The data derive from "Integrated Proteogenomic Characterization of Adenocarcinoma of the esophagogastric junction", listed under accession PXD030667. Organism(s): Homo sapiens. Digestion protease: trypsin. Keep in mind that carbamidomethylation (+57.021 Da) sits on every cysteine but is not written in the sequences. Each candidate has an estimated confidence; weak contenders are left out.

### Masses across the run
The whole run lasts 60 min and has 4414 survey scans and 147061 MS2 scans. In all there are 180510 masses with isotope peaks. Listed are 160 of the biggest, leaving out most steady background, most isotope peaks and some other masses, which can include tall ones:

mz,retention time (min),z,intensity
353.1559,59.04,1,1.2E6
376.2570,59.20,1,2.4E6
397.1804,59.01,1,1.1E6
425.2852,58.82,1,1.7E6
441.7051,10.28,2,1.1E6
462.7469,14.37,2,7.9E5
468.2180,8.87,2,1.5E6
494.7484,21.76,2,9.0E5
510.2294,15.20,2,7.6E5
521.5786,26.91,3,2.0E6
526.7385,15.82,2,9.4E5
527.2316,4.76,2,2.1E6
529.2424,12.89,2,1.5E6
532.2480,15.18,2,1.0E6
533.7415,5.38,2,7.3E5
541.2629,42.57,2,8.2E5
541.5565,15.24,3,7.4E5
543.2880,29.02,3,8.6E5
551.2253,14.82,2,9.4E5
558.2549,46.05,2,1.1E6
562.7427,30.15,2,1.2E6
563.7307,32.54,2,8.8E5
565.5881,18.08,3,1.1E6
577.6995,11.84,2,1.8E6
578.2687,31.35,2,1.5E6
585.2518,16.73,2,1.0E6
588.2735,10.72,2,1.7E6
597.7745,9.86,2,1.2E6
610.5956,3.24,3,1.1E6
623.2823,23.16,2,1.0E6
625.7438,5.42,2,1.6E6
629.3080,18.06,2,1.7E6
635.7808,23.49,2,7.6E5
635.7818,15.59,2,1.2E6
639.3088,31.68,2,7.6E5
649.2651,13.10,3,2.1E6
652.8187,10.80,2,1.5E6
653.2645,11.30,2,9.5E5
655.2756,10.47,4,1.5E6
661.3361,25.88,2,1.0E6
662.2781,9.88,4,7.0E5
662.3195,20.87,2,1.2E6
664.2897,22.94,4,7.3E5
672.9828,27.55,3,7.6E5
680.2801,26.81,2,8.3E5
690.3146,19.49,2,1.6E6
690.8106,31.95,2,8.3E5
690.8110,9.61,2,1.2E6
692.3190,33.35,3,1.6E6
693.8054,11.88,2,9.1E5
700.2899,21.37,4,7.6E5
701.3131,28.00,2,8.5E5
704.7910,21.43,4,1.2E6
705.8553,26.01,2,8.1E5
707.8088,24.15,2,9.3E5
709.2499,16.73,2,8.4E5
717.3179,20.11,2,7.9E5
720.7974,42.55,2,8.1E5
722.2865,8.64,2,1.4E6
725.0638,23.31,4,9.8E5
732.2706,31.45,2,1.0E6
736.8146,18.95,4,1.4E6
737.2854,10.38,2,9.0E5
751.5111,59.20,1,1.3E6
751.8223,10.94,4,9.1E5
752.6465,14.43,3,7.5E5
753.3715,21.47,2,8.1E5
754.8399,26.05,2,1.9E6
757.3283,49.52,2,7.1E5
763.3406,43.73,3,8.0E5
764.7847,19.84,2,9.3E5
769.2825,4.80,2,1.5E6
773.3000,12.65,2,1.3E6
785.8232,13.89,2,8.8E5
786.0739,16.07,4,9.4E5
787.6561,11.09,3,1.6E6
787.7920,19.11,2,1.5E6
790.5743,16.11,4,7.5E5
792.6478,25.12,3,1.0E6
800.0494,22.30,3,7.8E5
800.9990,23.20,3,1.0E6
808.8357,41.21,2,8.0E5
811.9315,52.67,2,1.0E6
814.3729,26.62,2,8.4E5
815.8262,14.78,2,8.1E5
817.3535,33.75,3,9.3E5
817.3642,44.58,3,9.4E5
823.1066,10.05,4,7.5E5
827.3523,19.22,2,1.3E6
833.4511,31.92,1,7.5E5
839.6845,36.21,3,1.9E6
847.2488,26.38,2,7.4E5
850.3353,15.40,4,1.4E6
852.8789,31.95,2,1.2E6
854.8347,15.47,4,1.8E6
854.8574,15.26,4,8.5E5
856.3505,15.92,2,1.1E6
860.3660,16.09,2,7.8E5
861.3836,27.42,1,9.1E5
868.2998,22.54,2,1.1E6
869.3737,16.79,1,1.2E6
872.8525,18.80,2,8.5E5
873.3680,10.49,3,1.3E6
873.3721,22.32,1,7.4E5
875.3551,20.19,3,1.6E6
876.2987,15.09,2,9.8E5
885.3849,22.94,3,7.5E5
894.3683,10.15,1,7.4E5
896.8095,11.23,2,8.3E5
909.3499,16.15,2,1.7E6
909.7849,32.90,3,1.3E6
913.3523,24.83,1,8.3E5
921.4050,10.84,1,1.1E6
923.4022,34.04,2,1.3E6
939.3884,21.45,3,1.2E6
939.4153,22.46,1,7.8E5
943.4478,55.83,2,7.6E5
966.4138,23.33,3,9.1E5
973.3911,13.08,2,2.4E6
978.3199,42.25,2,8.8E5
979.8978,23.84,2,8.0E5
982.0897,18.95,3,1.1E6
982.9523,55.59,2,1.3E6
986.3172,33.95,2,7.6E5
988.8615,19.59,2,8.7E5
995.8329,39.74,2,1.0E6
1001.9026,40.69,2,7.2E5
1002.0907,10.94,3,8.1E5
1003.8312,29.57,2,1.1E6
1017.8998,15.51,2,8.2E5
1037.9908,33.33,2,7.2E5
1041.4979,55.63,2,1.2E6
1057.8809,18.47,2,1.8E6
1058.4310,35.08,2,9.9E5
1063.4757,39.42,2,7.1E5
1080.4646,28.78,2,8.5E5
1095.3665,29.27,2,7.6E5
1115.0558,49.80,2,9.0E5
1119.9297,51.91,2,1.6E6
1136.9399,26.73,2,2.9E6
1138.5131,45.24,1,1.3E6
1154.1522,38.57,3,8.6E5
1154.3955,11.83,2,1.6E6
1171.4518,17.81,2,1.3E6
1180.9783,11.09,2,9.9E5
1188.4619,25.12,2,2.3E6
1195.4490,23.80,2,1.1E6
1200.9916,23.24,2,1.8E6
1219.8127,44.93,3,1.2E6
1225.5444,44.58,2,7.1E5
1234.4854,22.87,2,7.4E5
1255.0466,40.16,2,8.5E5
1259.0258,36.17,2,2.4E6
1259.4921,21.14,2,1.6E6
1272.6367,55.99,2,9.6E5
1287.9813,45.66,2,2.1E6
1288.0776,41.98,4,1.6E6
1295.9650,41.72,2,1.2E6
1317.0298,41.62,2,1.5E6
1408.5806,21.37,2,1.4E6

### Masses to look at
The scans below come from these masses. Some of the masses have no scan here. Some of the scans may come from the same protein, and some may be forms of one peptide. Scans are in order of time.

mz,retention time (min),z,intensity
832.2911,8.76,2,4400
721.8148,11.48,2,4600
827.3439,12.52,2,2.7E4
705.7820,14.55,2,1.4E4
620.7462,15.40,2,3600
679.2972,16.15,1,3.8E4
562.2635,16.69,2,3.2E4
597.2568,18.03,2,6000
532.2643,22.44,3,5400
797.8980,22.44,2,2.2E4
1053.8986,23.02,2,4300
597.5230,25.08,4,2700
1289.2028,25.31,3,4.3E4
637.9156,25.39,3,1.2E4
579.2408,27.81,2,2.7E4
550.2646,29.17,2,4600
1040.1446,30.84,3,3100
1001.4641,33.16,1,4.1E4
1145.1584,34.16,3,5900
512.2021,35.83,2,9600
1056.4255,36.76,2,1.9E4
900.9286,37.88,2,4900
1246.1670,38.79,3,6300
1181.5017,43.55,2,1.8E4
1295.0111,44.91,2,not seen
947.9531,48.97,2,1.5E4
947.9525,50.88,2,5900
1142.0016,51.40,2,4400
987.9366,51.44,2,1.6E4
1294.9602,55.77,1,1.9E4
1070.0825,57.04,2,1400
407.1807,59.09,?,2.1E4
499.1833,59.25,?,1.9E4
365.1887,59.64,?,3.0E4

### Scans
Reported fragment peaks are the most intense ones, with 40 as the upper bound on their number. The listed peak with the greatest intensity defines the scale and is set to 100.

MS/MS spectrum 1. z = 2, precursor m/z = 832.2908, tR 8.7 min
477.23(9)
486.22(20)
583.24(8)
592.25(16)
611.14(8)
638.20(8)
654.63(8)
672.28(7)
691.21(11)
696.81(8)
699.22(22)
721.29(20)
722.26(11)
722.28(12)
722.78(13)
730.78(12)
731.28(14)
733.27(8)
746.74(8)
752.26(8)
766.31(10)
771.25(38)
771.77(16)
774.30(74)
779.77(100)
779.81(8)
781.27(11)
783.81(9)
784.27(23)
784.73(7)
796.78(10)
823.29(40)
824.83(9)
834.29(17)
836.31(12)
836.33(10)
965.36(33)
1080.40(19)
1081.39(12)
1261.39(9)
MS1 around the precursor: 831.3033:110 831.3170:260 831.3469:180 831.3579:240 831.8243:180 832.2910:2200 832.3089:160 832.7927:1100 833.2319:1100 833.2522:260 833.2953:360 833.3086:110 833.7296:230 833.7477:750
Annotation:
y5	477.23
y6	592.25
y7	721.29
y8	836.33
y9	965.36
y10	1080.40
y11	1261.39
y14++	796.78
b6	699.22
b5-H3PO4	486.22
parent-H2O++	823.29
Peptide call: ATETT(ph)DEDEDGGSEK (65%) / ATET(ph)TDEDEDGGSEK (25%) / AT(ph)ETTDEDEDGGSEK (10%)
Same sequence; the site is what is uncertain.
From: Lysine-specific histone demethylase 2 (KDM1B, Q8NB78)

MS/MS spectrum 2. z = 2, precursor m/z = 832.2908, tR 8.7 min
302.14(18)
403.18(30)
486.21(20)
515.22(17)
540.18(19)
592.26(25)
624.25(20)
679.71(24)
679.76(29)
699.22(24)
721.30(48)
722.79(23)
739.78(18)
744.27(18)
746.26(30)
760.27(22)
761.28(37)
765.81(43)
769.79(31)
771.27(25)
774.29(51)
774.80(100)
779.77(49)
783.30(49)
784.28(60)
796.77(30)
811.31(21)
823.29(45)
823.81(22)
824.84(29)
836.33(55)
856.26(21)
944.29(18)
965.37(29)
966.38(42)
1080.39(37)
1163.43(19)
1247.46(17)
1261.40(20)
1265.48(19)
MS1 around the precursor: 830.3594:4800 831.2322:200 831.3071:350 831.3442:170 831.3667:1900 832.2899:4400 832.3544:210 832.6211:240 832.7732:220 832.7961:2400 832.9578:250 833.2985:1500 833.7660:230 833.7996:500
Annotation:
y6	592.26
y7	721.30
y8	836.33
y9	965.37
y10	1080.39
y11	1261.40
y13++	746.26
y14++	796.77
b3	302.14
b4	403.18
b6	699.22
y11-H3PO4	1163.43
b5-H3PO4	486.21
parent-H3PO4++	783.30
parent-H2O++	823.29
Peptide call: ATETT(ph)DEDEDGGSEK (95%)
From: Lysine-specific histone demethylase 2 (KDM1B, Q8NB78)

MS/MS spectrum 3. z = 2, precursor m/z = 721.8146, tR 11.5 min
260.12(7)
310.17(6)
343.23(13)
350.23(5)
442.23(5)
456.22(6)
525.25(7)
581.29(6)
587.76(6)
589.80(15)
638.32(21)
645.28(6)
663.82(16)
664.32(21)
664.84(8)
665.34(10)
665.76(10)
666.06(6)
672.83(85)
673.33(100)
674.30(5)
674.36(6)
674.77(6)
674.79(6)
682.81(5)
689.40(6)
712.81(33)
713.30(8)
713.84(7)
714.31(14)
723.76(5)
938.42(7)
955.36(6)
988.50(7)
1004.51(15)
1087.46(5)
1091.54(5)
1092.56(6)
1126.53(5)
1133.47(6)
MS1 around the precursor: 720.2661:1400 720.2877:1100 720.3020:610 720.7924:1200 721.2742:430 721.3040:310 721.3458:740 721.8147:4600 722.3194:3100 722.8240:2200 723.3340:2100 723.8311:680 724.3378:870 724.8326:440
Annotation:
y6	689.40
y11	1004.51
y12	1091.54
y13++	589.80
y14++	638.32
b13	1133.47
y13-NH3++	581.29
b12-H3PO4	938.42
parent-H3PO4++	672.83
parent-H2O++	712.81
parent-NH3++	713.30
parent-H3PO4++ isotope	673.33
Peptide call: S(ph)PSSGSGGGGPKPYK (99%)
From: Zinc finger protein 777 (ZNF777, Q9ULD5)

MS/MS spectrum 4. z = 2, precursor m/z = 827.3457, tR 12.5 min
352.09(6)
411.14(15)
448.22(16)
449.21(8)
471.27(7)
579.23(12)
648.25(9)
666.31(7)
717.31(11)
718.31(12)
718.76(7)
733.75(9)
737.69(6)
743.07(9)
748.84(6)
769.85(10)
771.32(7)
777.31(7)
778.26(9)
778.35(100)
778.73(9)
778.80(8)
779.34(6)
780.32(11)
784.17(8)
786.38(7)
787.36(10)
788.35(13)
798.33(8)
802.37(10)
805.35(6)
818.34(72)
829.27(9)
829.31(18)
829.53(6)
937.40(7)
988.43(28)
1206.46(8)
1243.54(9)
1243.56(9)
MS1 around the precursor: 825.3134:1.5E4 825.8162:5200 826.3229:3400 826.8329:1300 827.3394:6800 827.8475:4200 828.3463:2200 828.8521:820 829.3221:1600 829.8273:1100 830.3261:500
Annotation:
y4	448.22
y7	717.31
y8	788.35
y10	988.43
y13	1243.56
b3	411.14
b5	579.23
b12	1206.46
y8-NH3	771.32
b6-H2O	648.25
parent-H3PO4++	778.35
parent-H2O++	818.34
Peptide call: SRS(ph)PASAEAPGDSGER (80%) / S(ph)RSPASAEAPGDSGER (10%)
Same sequence; the site is what is uncertain.
From: Zinc finger protein 511 (ZNF511, Q8NB15)

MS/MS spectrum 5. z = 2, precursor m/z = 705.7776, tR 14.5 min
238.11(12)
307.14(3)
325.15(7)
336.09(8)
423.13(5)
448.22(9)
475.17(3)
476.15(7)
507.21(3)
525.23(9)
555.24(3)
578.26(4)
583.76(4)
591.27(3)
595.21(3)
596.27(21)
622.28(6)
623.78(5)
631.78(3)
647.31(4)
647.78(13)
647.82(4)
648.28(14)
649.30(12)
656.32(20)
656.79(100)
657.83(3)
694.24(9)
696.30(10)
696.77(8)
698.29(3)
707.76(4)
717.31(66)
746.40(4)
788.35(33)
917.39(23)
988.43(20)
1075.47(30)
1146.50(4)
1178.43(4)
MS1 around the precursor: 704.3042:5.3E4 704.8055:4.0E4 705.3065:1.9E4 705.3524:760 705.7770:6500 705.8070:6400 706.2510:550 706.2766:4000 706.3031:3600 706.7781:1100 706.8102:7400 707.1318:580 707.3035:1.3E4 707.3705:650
Annotation:
y4	448.22
y7	717.31
y8	788.35
y9	917.39
y10	988.43
y11	1075.47
y12	1146.50
y13++	622.28
b3	336.09
b4	423.13
b7	694.24
b3-H3PO4	238.11
b4-H3PO4	325.15
b5-H2O	476.15
b6-H3PO4	525.23
b7-H3PO4	596.27
parent-H3PO4++	656.79
parent-H2O++	696.77
Peptide call: S(ph)PASAEAPGDSGER (99%)
From: Zinc finger protein 511 (ZNF511, Q8NB15)

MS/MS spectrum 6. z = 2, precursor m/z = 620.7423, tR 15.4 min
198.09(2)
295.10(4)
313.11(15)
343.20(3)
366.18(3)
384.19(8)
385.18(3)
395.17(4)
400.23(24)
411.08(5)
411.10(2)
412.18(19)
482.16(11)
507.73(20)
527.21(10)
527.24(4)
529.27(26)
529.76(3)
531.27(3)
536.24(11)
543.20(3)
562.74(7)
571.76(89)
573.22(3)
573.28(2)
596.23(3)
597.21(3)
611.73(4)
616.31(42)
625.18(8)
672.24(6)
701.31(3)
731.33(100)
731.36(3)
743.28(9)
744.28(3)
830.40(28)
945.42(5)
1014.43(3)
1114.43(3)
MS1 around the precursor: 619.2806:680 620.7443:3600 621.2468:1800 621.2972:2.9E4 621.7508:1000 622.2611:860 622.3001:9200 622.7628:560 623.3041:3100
Annotation:
y4	400.23
y5	529.27
y6	616.31
y7	731.33
y8	830.40
y9	945.42
b4	411.10
b6	625.18
y10-H3PO4	1014.43
y10-H3PO4++	507.73
y11-H3PO4++	536.24
b3-H3PO4	198.09
b4-H3PO4	313.11
b5-H3PO4	412.18
b6-H3PO4	527.21
b8-H3PO4	743.28
parent-H3PO4++	571.76
parent-H2O++	611.73
Peptide call: AGS(ph)DVDSEGPAR (99%)
From: Transmembrane protein 229A (TMEM229A, B2RXF0)

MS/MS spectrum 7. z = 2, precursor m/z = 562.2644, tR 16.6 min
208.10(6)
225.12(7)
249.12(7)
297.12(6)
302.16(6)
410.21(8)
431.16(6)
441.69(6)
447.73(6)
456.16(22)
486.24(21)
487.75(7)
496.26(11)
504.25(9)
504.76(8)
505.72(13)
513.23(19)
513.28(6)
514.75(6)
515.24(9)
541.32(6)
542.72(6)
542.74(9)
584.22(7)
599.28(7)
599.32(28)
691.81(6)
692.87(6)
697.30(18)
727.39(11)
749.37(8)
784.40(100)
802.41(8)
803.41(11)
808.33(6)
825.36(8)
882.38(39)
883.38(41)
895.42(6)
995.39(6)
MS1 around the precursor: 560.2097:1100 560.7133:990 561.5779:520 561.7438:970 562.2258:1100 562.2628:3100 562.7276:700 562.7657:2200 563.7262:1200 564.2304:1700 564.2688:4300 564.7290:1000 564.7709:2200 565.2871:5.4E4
Annotation:
y4	456.16
y5	584.22
y6	697.30
y7	825.36
y8	882.38
y8++	441.69
y9++	505.72
y5-H3PO4	486.24
y6-H3PO4	599.32
y7-H3PO4	727.39
y7-NH3	808.33
y8-H3PO4	784.40
b4-NH3	410.21
parent-H3PO4++	513.28
y8 isotope	883.38
Peptide call: LQGQLQGGS(ph)R (99%)
From: Conserved oligomeric Golgi complex subunit 5 (COG5, Q9UP83)

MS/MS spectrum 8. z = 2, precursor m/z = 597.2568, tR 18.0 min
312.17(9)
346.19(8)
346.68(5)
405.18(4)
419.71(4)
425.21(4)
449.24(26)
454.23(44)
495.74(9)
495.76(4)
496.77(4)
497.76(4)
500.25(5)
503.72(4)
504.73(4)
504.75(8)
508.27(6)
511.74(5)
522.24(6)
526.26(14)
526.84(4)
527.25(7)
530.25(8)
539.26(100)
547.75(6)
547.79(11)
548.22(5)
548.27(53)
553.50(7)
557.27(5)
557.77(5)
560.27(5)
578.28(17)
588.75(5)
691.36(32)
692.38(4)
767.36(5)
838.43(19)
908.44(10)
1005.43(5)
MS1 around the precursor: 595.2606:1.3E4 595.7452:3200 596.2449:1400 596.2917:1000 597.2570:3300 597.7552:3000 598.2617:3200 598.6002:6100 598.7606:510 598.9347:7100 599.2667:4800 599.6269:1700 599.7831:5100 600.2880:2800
Annotation:
y2	312.17
y3	449.24
y4	578.28
y5	691.36
y5++	346.19
y6	838.43
y6++	419.71
y7	1005.43
y4-H2O	560.27
y7-H3PO4++	454.23
y8-H3PO4++	504.75
b4-H3PO4	405.18
parent-H3PO4++	548.27
parent-NH3++	588.75
Peptide call: STS(ph)FIEHHR (99%)
From: Zinc finger protein 90 homolog (ZFP90, Q8TF47)

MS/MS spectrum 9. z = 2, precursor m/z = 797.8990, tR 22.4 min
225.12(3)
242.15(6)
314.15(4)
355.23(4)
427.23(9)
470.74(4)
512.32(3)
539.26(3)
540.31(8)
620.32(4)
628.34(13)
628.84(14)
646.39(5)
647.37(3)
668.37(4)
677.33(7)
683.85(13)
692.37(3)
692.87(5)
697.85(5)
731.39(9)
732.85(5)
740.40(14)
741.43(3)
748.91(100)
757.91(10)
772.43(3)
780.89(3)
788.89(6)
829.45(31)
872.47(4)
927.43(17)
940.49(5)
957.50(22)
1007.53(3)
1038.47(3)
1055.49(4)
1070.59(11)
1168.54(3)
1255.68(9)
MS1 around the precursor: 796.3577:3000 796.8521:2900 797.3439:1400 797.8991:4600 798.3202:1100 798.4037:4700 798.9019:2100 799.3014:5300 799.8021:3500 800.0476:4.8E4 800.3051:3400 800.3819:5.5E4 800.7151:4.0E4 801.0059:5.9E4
Relative to scan 7, this peptide measures about 471.27 Da heavier. Moved by the same mass, divided by the ion's charge: that scan's y4 to 927.43 (y8 here), y5 to 1055.49 (y9 here), y8++ to 677.33 (y12++ here).
Annotation:
y5	646.39
y8	927.43
y9	1055.49
y12++	677.33
b2	242.15
b4	427.23
b5	540.31
b6	668.37
y7-H3PO4	772.43
y8-H3PO4	829.45
y9-H3PO4	957.50
y9-NH3	1038.47
y10-H3PO4	1070.59
y12-H3PO4	1255.68
y12-H3PO4++	628.34
y13-H3PO4++	692.37
y13-NH3++	732.85
b2-NH3	225.12
b10-H3PO4	1007.53
parent-H3PO4++	748.91
parent-H2O++	788.89
internal QGQ	314.15
y12-H3PO4++ isotope	628.84
y13-H3PO4++ isotope	692.87
Peptide call: LQGQLQGGS(ph)REITK (95%)
From: Conserved oligomeric Golgi complex subunit 5 (COG5, Q9UP83)

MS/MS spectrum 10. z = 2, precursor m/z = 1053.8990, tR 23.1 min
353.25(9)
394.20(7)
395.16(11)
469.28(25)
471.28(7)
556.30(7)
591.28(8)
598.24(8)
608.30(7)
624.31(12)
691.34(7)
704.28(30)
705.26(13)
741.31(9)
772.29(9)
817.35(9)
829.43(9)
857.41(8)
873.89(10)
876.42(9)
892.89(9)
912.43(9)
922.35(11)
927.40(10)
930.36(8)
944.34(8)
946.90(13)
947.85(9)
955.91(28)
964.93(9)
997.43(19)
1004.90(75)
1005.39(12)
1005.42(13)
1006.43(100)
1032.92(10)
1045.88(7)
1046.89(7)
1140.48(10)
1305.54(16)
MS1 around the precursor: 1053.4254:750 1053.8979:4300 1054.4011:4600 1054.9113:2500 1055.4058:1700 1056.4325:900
Annotation:
y7	691.34
b6	704.28
y9-H3PO4	857.41
y13-H3PO4	1305.54
parent-H3PO4++	1004.90
internal PPDPSP	591.28
Peptide call: RAS(ph)PPDPSPS(ph)PS(ph)AASASER (20%) / RAS(ph)PPDPS(ph)PS(ph)PSAASASER (15%) / RAS(ph)PPDPS(ph)PSPS(ph)AASASER (10%)
Same sequence; the site is what is uncertain.
From: Little elongation complex subunit 1 (ICE1, Q9Y2F5), if the peptide is right

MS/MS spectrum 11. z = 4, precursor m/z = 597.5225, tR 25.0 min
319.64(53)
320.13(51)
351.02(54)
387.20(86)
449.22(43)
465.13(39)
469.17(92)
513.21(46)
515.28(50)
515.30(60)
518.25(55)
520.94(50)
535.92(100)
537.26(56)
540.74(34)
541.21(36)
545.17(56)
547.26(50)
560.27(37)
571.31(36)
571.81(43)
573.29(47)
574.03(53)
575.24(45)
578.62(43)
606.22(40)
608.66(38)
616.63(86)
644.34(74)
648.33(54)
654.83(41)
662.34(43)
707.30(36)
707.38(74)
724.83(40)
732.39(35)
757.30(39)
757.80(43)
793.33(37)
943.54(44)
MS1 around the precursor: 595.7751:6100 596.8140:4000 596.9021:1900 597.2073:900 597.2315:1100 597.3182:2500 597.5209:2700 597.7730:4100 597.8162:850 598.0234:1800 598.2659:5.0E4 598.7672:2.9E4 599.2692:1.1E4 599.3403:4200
Annotation:
y3	387.20
y4	515.30
y5	644.34
y8	943.54
y10++	571.31
y11++	654.83
y14+++	535.92
y15+++	578.62
y16+++	616.63
b4	469.17
b14-H2O++	757.30
b14-NH3++	757.80
y10++ isotope	571.81
Peptide call: SDEHANKPAES(ph)PTSVLEKPDR (90%) / S(ph)DEHANKPAESPTSVLEKPDR (5%)
Same sequence; the site is what is uncertain.
From: Zinc finger protein 407 (ZNF407, Q9C0G0)

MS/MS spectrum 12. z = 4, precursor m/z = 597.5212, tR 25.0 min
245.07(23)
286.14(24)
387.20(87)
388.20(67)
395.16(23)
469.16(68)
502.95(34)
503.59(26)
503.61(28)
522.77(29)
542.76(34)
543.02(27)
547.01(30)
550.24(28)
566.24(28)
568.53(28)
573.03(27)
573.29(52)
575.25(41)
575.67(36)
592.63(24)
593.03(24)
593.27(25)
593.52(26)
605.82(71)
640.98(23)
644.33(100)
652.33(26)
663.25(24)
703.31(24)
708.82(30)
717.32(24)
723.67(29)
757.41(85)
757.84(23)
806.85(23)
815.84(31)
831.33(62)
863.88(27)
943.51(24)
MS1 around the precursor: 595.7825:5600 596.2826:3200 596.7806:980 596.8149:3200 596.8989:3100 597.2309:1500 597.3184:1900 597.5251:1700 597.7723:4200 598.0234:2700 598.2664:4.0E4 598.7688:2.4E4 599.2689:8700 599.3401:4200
Same precursor as scan 11 and at about the same time. Recurring here: that scan's b4, y3 and y5.
Annotation:
y3	387.20
y5	644.33
y6	757.41
y8	943.51
y19++++	547.01
b4	469.16
b15++	815.84
y11-H3PO4++	605.82
b12-H2O++	663.25
b14-H3PO4++	717.32
b15-H2O++	806.85
b16-NH3++	863.88
parent-H3PO4++++	573.03
parent-H2O++++	593.03
parent-NH3++++	593.27
internal DE	245.07
internal PTS	286.14
parent-H3PO4++++ isotope	573.29
Peptide call: SDEHANKPAES(ph)PTSVLEKPDR (75%) / SDEHANKPAESPT(ph)SVLEKPDR (10%)
Same sequence; the site is what is uncertain.
From: Zinc finger protein 407 (ZNF407, Q9C0G0)

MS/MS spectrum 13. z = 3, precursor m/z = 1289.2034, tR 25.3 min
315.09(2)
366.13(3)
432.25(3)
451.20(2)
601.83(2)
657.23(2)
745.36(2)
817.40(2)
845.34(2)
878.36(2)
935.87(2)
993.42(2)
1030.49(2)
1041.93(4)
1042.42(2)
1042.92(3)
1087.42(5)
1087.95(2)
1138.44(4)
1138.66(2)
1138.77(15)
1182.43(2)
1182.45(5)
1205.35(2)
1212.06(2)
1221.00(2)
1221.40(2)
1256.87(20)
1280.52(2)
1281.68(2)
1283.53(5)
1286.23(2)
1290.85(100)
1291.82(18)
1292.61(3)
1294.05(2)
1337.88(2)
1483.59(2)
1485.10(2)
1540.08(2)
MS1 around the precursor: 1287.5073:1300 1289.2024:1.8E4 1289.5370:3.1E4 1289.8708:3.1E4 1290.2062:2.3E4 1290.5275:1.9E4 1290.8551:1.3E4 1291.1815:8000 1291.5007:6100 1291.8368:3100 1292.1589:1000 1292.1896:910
Annotation:
y4	432.25
y9	1030.49
y15++	878.36
y16++	935.87
y17++	993.42
y18++	1041.93
parent-NH3+++	1283.53
Peptide call: NEGNLENEGKPEDEVEPDDEGKS(ph)DEEEKPDVEGK (60%)
From: Transcription elongation factor A protein-like 3 (TCEAL3, Q969E4), if the peptide is right

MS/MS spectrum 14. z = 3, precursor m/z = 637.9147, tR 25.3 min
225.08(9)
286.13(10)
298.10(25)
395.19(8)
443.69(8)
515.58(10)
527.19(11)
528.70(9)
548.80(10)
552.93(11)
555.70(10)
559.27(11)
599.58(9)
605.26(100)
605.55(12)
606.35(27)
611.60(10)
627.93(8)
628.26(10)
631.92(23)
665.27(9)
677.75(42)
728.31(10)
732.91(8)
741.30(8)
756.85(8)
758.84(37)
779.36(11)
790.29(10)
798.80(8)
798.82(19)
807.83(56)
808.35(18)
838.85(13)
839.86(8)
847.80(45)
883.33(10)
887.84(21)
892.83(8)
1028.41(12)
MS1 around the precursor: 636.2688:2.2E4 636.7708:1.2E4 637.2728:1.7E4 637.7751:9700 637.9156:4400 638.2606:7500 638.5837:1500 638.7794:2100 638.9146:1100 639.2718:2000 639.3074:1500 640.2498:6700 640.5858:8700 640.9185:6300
Annotation:
y5	559.27
y13++	807.83
y14++	887.84
b2	298.10
b7++	443.69
b8++	527.19
b12++	790.29
b13++	847.80
b14++	883.33
y13-H3PO4++	758.84
y14-H3PO4++	838.85
b10-H3PO4++	628.26
b12-H3PO4++	741.30
b13-H3PO4++	798.82
parent-H3PO4+++	605.26
parent-H2O+++	631.92
Peptide call: HCPGYRDS(ph)WNPEDAK (99%)
From: P2Y purinoceptor 11 (P2RY11, Q96G91)

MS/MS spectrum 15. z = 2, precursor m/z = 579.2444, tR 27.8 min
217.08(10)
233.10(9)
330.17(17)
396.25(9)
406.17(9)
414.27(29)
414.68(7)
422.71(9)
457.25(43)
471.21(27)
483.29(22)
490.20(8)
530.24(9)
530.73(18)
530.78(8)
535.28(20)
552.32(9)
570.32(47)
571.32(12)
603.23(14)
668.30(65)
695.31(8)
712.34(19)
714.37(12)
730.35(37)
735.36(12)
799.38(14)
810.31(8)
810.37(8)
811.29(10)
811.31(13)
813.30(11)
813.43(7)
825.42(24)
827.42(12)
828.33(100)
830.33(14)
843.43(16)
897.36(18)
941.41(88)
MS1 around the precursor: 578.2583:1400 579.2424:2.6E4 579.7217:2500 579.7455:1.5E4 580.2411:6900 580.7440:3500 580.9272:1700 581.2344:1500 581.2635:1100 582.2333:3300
Annotation:
y4	414.27
y6	668.30
y7	828.33
y8	941.41
y8++	471.21
b2	217.08
b3	330.17
b4	490.20
y5-H3PO4	483.29
y6-H3PO4	570.32
y7-H3PO4	730.35
y7-H2O	810.31
y7-NH3	811.31
y8-H3PO4	843.43
Peptide call: SELCSS(ph)PLGK (98%)
From: Little elongation complex subunit 1 (ICE1, Q9Y2F5)

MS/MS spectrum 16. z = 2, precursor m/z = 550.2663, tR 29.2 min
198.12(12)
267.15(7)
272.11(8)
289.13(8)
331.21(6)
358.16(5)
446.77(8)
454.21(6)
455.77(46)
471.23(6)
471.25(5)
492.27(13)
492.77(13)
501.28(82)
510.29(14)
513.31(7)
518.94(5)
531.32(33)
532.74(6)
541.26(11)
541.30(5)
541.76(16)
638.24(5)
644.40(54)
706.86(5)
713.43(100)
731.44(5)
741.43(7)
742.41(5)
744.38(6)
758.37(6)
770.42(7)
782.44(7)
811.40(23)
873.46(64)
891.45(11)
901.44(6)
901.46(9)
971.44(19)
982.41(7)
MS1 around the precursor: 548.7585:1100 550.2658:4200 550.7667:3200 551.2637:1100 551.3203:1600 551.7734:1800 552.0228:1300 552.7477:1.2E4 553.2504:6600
Annotation:
y3	331.21
y5	531.32
y6	644.40
y7	811.40
y8	971.44
b2	289.13
y5-H2O	513.31
y7-H3PO4	713.43
y8-H3PO4	873.46
b2-NH3	272.11
b3-H3PO4	358.16
b4-H3PO4	471.23
b5-H2O	638.24
b7-H3PO4	770.42
b8-H2O++	454.21
parent-H3PO4++	501.28
parent-H2O++	541.26
parent-NH3++	541.76
Peptide call: KCS(ph)LSLVGR (99%)
From: Four and a half LIM domains protein 2 (FHL2, Q14192)

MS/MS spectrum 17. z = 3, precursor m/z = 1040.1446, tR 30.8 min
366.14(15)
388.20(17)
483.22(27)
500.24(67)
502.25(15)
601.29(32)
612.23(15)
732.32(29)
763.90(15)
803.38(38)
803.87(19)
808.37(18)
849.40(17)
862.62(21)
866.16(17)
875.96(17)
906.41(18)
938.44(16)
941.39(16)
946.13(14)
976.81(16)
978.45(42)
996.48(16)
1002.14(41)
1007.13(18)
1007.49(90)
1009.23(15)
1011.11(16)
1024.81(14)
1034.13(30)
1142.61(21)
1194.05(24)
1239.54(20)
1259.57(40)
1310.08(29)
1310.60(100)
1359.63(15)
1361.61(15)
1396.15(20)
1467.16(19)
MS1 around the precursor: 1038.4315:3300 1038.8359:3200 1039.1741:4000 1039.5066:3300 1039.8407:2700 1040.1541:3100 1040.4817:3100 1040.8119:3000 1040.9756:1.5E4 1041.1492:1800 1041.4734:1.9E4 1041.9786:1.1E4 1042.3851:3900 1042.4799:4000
Annotation:
y14++	803.38
y21++	1194.05
y22++	1259.57
y23++	1310.08
y24++	1359.63
y27++	1467.16
y27+++	978.45
b6	500.24
b7	601.29
b8	732.32
b6-NH3	483.22
parent-H3PO4+++	1007.49
parent-H2O+++	1034.13
Peptide call: NAGSAVTMSDEHANKPAES(ph)PTSVLEKPDR (25%) / NAGSAVTMSDEHANKPAESPTS(ph)VLEKPDR (25%) / NAGSAVTMSDEHANKPAESPT(ph)SVLEKPDR (10%)
Same sequence; the site is what is uncertain.
From: Zinc finger protein 407 (ZNF407, Q9C0G0), if the peptide is right

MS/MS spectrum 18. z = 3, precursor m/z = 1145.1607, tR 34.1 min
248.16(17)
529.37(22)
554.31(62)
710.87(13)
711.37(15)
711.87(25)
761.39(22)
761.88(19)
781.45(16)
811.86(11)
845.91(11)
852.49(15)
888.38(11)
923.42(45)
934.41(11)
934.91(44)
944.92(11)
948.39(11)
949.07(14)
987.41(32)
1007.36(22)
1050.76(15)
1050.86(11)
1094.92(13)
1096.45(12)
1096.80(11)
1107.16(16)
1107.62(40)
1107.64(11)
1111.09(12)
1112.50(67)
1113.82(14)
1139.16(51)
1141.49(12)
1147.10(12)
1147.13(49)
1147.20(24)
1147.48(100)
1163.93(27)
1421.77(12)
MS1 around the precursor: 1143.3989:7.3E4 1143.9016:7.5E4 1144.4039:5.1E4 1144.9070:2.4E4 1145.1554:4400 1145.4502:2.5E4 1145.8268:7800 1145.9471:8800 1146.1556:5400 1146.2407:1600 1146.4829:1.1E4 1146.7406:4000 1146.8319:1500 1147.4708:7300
Annotation:
y5	529.37
y7	781.45
y8	852.49
y11	1107.62
y11++	554.31
y14++	710.87
y15++	761.39
b17++	1007.36
b20++	1163.93
y17-NH3++	845.91
parent-H3PO4+++	1112.50
parent-H2O+++	1139.16
y14++ isotope	711.37
y14++ 2nd isotope	711.87
Peptide call: GERPTMQEQEDS(ph)EEGETPTDPSAAHDGIVIK (35%) / GERPT(ph)MQEQEDSEEGETPTDPSAAHDGIVIK (20%)
Same sequence; the site is what is uncertain.
From: Zinc finger protein 777 (ZNF777, Q9ULD5), if the peptide is right

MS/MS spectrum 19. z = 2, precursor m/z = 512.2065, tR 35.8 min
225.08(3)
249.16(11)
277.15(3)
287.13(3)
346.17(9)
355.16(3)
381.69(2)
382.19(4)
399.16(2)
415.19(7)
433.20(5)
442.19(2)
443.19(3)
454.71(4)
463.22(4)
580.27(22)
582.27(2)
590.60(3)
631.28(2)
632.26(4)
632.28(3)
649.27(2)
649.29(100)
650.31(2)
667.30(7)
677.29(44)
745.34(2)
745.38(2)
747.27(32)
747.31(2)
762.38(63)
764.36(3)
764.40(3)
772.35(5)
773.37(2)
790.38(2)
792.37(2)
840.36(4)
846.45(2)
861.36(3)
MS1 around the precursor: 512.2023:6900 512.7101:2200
Annotation:
y3	433.20
y4	580.27
y5	747.27
b2	277.15
y2-NH3	287.13
y3-H2O	415.19
y5-H3PO4	649.29
y6-H3PO4	762.38
y6-H3PO4++	381.69
b3-H3PO4	346.17
a2	249.16
parent-H3PO4++	463.22
Peptide call: YIS(ph)FEER (99%)
From: Four and a half LIM domains protein 2 (FHL2, Q14192)

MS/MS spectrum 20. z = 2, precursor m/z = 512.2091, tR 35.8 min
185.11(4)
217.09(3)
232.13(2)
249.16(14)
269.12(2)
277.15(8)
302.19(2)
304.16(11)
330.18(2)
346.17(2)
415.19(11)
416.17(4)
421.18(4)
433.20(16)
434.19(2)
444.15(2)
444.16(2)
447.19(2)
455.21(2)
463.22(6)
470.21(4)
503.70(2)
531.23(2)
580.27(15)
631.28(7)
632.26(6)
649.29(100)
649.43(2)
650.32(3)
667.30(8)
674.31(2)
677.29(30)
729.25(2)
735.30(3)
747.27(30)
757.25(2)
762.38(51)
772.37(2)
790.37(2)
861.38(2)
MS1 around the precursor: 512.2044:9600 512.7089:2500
The same precursor as scan 19 and at about the same time. Shared peaks include scan 19's b2, y3, y4 and y5.
Annotation:
y2	304.16
y3	433.20
y4	580.27
y5	747.27
b2	277.15
b3	444.15
y3-H2O	415.19
y3-NH3	416.17
y5-H3PO4	649.29
y5-H2O	729.25
y6-H3PO4	762.38
b3-H3PO4	346.17
a2	249.16
parent-H3PO4++	463.22
parent-NH3++	503.70
Peptide call: YIS(ph)FEER (99%)
From: Four and a half LIM domains protein 2 (FHL2, Q14192)

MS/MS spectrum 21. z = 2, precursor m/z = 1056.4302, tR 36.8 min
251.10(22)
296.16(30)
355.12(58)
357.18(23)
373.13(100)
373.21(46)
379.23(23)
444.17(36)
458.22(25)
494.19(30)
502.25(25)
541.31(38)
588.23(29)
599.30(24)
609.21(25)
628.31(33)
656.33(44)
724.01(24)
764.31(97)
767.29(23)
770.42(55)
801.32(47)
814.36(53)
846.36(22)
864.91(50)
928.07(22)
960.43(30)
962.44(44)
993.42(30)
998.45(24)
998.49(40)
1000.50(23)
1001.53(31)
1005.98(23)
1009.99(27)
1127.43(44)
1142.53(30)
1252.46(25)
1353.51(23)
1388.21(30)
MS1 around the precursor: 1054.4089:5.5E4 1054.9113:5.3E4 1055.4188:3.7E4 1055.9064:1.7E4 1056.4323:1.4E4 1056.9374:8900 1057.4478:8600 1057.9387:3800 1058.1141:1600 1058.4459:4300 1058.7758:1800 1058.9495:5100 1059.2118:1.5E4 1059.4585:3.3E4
Annotation:
y7	814.36
y10	1252.46
y11	1353.51
b3	373.13
b5	599.30
b3-H2O	355.12
Peptide call: EDQLLCTDCYSNEYSSK (70%)
From: Four and a half LIM domains protein 2 (FHL2, Q14192), if the peptide is right

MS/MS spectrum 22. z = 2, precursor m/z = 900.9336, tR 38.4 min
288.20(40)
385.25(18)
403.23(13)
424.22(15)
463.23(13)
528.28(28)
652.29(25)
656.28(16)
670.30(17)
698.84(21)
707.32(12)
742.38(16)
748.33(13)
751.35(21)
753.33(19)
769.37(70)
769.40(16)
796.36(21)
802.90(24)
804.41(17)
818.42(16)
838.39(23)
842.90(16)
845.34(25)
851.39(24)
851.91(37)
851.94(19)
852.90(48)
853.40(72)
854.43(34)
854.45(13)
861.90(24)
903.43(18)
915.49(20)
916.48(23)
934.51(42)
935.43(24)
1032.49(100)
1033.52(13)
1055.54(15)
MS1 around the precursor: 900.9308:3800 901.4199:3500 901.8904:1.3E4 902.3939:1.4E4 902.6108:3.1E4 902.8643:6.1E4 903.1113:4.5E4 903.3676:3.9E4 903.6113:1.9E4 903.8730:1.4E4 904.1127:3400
Annotation:
y2	288.20
y3	385.25
y7	838.39
y8	935.43
y9	1032.49
y16++	851.39
b7	656.28
b8	769.37
y9-H3PO4	934.51
y16-NH3++	842.90
parent-H3PO4++	851.94
internal PPTQ	424.22
Peptide call: VPGEDGTLPPTQGS(ph)PLR (85%)
From: Little elongation complex subunit 1 (ICE1, Q9Y2F5)

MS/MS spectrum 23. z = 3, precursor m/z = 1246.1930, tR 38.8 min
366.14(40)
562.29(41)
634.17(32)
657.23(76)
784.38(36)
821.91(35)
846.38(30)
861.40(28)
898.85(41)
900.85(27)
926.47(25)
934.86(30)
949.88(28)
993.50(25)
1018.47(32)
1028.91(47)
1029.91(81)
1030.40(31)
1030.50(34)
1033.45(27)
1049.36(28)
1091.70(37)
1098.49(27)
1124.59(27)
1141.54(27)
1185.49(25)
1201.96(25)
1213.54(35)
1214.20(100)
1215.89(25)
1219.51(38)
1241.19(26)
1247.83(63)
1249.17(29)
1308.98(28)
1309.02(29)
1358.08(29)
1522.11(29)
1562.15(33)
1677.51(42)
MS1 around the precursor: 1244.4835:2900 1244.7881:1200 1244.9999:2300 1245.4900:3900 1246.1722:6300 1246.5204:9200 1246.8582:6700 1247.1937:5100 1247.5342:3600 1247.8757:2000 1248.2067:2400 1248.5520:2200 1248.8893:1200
Annotation:
y8	784.38
y10	926.47
y16++	846.38
y30++	1562.15
b20-H2O++	949.88
parent-H3PO4+++	1213.54
Peptide call: SPASAEAPGDSGERSEGEAMEICS(ph)EPVAASPAPAGER (45%) / S(ph)PASAEAPGDSGERSEGEAMEICSEPVAASPAPAGER (5%)
Same sequence; the site is what is uncertain.
From: Zinc finger protein 511 (ZNF511, Q8NB15), if the peptide is right

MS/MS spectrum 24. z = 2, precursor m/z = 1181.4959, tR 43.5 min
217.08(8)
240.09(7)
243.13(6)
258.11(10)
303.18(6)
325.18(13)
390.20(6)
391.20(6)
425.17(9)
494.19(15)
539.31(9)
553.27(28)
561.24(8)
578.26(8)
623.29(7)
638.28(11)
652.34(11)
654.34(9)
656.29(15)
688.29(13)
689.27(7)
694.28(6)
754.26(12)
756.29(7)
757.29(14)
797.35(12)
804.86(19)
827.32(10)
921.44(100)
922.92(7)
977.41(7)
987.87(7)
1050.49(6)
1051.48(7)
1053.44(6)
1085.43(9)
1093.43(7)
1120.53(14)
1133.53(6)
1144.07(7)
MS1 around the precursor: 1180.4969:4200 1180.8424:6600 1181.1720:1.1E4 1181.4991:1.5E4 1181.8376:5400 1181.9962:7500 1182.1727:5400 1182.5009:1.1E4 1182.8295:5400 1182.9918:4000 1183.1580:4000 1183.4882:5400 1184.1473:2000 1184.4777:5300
Annotation:
y2	303.18
y4	553.27
y5	652.34
y8	921.44
y10	1120.53
y14++	804.86
b2	258.11
b6	754.26
y17-NH3++	987.87
b6-H3PO4	656.29
internal PEDFAQ	688.29
Peptide call: EQISS(ph)EPEDFAQPGDVYSQR (55%) / EQIS(ph)SEPEDFAQPGDVYSQR (30%)
Same sequence; the site is what is uncertain.
From: Zinc finger protein 407 (ZNF407, Q9C0G0)

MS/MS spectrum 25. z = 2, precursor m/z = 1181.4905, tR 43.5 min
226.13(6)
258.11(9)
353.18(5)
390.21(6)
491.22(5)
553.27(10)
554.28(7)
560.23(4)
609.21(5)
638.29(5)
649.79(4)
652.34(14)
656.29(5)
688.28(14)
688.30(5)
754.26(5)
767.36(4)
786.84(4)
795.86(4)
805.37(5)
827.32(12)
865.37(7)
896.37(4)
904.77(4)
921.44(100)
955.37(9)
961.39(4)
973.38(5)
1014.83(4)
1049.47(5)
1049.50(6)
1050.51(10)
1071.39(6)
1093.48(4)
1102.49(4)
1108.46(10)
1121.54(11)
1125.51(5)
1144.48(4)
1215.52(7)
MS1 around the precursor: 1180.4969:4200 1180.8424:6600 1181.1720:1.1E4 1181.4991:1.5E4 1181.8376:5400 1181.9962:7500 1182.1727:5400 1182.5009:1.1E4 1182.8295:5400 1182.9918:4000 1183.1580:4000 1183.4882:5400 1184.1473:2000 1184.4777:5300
Annotation:
y3	390.21
y4	553.27
y5	652.34
y6	767.36
y8	921.44
y9	1049.50
b2	258.11
b6	754.26
y14-H2O++	795.86
y19-NH3++	1108.46
b3-H2O	353.18
b6-H3PO4	656.29
b10-H3PO4	1144.48
b11-H3PO4	1215.52
Peptide call: EQISS(ph)EPEDFAQPGDVYSQR (50%) / EQIS(ph)SEPEDFAQPGDVYSQR (40%)
Same sequence; the site is what is uncertain.
From: Zinc finger protein 407 (ZNF407, Q9C0G0)

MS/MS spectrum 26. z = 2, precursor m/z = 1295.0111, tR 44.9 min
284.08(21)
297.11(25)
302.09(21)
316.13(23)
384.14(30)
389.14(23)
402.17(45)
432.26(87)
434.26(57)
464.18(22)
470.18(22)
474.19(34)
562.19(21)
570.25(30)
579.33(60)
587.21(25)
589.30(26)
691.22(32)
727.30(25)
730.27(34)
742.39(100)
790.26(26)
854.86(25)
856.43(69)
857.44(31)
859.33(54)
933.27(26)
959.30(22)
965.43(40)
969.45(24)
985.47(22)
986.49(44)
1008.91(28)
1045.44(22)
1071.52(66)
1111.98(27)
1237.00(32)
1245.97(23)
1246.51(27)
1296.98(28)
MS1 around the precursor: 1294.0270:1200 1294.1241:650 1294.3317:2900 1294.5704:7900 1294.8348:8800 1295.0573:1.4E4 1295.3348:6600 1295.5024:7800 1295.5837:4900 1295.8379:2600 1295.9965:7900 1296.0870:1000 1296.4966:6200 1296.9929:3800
Annotation:
y4	432.26
y5	579.33
y6	742.39
y7	856.43
y9	1071.52
b4	402.17
b5	562.19
y17-H3PO4++	965.43
y18-H3PO4++	1045.44
b8-H3PO4	859.33
Peptide call: NSAECVS(ph)EDDTTESQNYFGSLR (45%) / NSAECVSEDDT(ph)TESQNYFGSLR (20%) / NSAECVSEDDTT(ph)ESQNYFGSLR (20%)
Same sequence; the site is what is uncertain.
From: Little elongation complex subunit 1 (ICE1, Q9Y2F5)

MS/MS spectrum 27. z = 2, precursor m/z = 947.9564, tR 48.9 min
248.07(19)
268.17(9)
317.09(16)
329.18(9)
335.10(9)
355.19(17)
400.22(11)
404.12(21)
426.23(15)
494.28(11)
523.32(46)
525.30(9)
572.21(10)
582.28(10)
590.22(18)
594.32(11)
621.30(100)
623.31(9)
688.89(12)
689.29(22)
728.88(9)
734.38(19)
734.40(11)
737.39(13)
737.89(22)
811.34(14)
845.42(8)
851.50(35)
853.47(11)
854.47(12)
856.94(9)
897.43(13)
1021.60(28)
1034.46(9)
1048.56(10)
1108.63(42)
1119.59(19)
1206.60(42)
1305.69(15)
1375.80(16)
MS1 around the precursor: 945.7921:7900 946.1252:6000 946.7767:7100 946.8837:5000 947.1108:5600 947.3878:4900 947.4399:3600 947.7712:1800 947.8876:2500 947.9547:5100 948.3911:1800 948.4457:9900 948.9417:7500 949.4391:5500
Annotation:
y5	621.30
y6	734.38
y9	1048.56
y10	1119.59
y11	1206.60
y12	1305.69
y14++	737.39
b2	248.07
b3	335.10
b6	590.22
b7	689.29
y5-H3PO4	523.32
y7-NH3	845.42
y8-H3PO4	851.50
y10-H3PO4	1021.60
y11-H3PO4	1108.63
y14-H3PO4	1375.80
y14-NH3++	728.88
b3-H2O	317.09
b4-H2O	404.12
b6-H2O	572.21
internal PAV	268.17
internal SQL	329.18
internal SPAV	355.19
internal SQLP	426.23
y14++ isotope	737.89
Peptide call: SCSSPAVSAVSQLPLS(ph)PK (99%)
From: Little elongation complex subunit 1 (ICE1, Q9Y2F5)

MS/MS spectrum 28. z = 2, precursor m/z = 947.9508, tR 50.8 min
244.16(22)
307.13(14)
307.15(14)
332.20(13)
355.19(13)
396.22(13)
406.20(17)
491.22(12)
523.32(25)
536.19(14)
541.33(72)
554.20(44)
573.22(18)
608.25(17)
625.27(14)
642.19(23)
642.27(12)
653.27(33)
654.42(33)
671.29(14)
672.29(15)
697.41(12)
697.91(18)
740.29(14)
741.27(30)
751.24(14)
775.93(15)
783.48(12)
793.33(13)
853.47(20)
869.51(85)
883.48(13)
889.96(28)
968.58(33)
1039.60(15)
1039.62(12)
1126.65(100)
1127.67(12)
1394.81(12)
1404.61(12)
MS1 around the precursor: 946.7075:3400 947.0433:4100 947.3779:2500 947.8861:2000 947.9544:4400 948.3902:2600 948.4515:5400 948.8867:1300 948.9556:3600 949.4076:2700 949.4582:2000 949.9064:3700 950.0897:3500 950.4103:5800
Annotation:
y2	244.16
y5	541.33
y6	654.42
y8	869.51
y9	968.58
y10	1039.62
y11	1126.65
y14++	697.41
y5-H2O	523.32
b7-H3PO4	671.29
b7-H2O	751.24
internal PAVS	355.19
y14++ isotope	697.91
Peptide call: SCSS(ph)PAVSAVSQLPLSPK (55%) / S(ph)CSSPAVSAVSQLPLSPK (25%) / SCS(ph)SPAVSAVSQLPLSPK (5%)
Same sequence; the site is what is uncertain.
From: Little elongation complex subunit 1 (ICE1, Q9Y2F5)

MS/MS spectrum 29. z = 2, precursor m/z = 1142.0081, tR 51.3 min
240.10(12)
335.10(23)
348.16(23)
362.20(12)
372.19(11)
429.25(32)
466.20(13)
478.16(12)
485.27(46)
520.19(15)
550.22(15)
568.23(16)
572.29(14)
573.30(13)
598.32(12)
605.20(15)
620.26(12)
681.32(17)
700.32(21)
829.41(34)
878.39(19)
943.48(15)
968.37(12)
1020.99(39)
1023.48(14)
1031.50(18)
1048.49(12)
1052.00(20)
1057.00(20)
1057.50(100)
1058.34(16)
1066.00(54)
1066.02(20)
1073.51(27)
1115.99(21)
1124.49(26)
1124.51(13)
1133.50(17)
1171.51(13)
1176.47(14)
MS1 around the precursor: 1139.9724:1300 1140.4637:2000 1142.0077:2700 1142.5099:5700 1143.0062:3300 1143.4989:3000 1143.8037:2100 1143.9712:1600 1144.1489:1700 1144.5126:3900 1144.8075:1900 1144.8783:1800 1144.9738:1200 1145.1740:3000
Annotation: -
Peptide call: no peptide assigned

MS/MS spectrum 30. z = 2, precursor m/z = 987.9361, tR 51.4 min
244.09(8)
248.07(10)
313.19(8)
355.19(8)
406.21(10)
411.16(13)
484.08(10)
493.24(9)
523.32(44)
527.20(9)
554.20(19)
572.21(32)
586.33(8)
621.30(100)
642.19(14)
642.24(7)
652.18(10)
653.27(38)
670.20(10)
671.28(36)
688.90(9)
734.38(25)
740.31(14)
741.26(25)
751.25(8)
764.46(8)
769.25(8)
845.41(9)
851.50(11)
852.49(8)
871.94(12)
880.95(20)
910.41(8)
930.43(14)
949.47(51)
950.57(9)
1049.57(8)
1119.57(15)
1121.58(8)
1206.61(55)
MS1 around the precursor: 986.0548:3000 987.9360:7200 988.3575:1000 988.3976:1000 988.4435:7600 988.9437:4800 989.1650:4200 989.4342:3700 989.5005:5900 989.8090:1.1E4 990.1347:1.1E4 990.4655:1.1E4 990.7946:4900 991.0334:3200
Compared with scan 27, the neutral mass is about 79.96 Da heavier. Recurring here: scan 27's b2, y5, y6, y10 and y11. Moved by the same mass: scan 27's b7 to 769.25.
Annotation:
y3	411.16
y5	621.30
y6	734.38
y8	949.47
y10	1119.57
y11	1206.61
b2	248.07
b6	670.20
b7	769.25
y3-H3PO4	313.19
y5-H3PO4	523.32
y7-H3PO4	764.46
y7-NH3	845.41
y8-H3PO4	851.50
y9-H3PO4	950.57
b6-H3PO4	572.21
b6-H2O	652.18
b7-H3PO4	671.28
b7-H2O	751.25
a7	741.26
Peptide call: SCSS(ph)PAVSAVSQLPLS(ph)PK (80%) / SCS(ph)SPAVSAVSQLPLS(ph)PK (15%)
Same sequence; the site is what is uncertain.
From: Little elongation complex subunit 1 (ICE1, Q9Y2F5)

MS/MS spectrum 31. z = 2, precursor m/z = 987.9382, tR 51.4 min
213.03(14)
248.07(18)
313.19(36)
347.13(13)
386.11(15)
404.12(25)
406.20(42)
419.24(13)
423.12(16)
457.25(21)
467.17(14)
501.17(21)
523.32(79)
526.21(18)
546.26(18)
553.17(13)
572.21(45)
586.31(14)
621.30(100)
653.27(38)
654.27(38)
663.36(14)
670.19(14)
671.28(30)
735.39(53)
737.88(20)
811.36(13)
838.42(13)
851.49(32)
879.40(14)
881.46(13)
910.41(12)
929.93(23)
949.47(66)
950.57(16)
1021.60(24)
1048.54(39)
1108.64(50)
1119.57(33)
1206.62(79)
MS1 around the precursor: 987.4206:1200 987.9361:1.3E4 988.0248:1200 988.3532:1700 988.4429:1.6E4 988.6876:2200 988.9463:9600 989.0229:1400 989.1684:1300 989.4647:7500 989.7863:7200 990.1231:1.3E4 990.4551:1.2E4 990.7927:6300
Compared with scan 27, this peptide measures about 79.96 Da heavier. Shared peaks include scan 27's b2, y5, y9, y10 and y11. Moved by the same mass: scan 27's b6 to 670.19.
Annotation:
y5	621.30
y8	949.47
y9	1048.54
y10	1119.57
y11	1206.62
b2	248.07
b6	670.19
y3-H3PO4	313.19
y5-H3PO4	523.32
y8-H3PO4	851.49
y9-H3PO4	950.57
y10-H3PO4	1021.60
y11-H3PO4	1108.64
b4-H3PO4	404.12
b5-H3PO4	501.17
b6-H3PO4	572.21
b7-H3PO4	671.28
internal SS(ph)PA	423.12
Peptide call: SCSS(ph)PAVSAVSQLPLS(ph)PK (75%) / SCS(ph)SPAVSAVSQLPLS(ph)PK (15%) / S(ph)CSSPAVSAVSQLPLS(ph)PK (5%)
Same sequence; the site is what is uncertain.
From: Little elongation complex subunit 1 (ICE1, Q9Y2F5)

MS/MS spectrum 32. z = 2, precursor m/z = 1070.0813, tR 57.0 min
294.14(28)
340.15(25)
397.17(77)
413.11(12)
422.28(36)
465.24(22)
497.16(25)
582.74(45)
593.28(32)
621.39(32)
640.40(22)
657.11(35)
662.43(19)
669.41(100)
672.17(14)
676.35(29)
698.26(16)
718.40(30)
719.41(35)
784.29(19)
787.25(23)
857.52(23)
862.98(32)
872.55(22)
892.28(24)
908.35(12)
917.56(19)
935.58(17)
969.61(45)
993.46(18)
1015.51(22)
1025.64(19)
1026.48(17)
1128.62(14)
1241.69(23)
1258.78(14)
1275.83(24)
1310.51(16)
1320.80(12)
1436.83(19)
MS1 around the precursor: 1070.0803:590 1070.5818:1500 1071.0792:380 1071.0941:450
Annotation:
y10	1128.62
y11	1241.69
y13++	718.40
b3	340.15
b4	397.17
y9-H3PO4	917.56
y13-H3PO4++	669.41
y16-H2O++	862.98
Peptide call: (pyro)-QEVGPPLPPLLAPLIAT(ph)PPR (90%)
From: Little elongation complex subunit 1 (ICE1, Q9Y2F5)

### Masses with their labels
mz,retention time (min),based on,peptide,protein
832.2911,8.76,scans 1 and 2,ATETT(ph)DEDEDGGSEK,KDM1B
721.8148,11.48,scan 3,S(ph)PSSGSGGGGPKPYK,ZNF777
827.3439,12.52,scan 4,SRS(ph)PASAEAPGDSGER (site uncertain),ZNF511
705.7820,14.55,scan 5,S(ph)PASAEAPGDSGER,ZNF511
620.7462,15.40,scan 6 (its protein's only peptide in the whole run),AGS(ph)DVDSEGPAR,TMEM229A (rests on one peptide)
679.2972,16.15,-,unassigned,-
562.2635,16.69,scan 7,LQGQLQGGS(ph)R,COG5
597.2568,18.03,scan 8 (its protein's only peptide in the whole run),STS(ph)FIEHHR,ZFP90 (rests on one peptide)
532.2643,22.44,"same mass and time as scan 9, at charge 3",LQGQLQGGS(ph)REITK,COG5
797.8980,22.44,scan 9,LQGQLQGGS(ph)REITK,COG5
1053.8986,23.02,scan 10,RAS(ph)PPDPSPS(ph)PS(ph)AASASER (only a guess),"ICE1, if the peptide is right"
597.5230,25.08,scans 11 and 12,SDEHANKPAES(ph)PTSVLEKPDR (site uncertain),ZNF407
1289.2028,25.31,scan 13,NEGNLENEGKPEDEVEPDDEGKS(ph)DEEEKPDVEGK (uncertain),"TCEAL3, if the peptide is right"
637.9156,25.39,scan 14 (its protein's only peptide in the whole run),HCPGYRDS(ph)WNPEDAK,P2RY11 (rests on one peptide)
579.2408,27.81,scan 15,SELCSS(ph)PLGK,ICE1
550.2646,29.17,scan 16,KCS(ph)LSLVGR,FHL2
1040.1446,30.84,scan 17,NAGSAVTMSDEHANKPAES(ph)PTSVLEKPDR (only a guess),"ZNF407, if the peptide is right"
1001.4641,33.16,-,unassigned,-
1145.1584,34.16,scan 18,GERPTMQEQEDS(ph)EEGETPTDPSAAHDGIVIK (only a guess),"ZNF777, if the peptide is right"
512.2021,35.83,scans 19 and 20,YIS(ph)FEER,FHL2
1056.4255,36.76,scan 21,EDQLLCTDCYSNEYSSK (uncertain),"FHL2, if the peptide is right"
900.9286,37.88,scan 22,VPGEDGTLPPTQGS(ph)PLR,ICE1
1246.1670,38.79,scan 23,SPASAEAPGDSGERSEGEAMEICS(ph)EPVAASPAPAGER (only a guess),"ZNF511, if the peptide is right"
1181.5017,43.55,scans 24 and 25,EQISS(ph)EPEDFAQPGDVYSQR (site uncertain),ZNF407
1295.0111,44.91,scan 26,NSAECVS(ph)EDDTTESQNYFGSLR (site uncertain),ICE1
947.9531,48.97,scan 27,SCSSPAVSAVSQLPLS(ph)PK,ICE1
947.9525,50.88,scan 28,SCSS(ph)PAVSAVSQLPLSPK (site uncertain),ICE1
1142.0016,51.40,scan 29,unassigned,-
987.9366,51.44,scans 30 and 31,SCSS(ph)PAVSAVSQLPLS(ph)PK (site uncertain),ICE1
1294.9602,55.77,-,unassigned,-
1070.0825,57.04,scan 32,(pyro)-QEVGPPLPPLLAPLIAT(ph)PPR,ICE1
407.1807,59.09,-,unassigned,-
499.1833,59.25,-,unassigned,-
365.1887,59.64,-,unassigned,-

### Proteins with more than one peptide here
- Scans 4 and 5: 2 peptides of Zinc finger protein 511 (ZNF511, Q8NB15). These scans cover residues 183-198 of its 252 residues. Scan 23 may belong here too.
- Scans 7 and 9: 2 peptides of Conserved oligomeric Golgi complex subunit 5 (COG5, Q9UP83). These scans cover residues 189-202 of its 860 residues.
- Scans 11, 12, 24 and 25: 2 peptides of Zinc finger protein 407 (ZNF407, Q9C0G0). These scans cover residues 942-962 and 990-1009 of its 2248 residues. Scan 17 may belong here too.
- Scans 15, 22, 26, 27, 28, 30, 31 and 32: 5 peptides of Little elongation complex subunit 1 (ICE1, Q9Y2F5). These scans cover residues 242-258, 387-408, 528-537, 1626-1645 and 1888-1905 of its 2266 residues. Scan 10 may belong here too.
- Scans 16, 19 and 20: 2 peptides of Four and a half LIM domains protein 2 (FHL2, Q14192). These scans cover residues 236-242 and 253-261 of its 279 residues. Scan 21 may belong here too.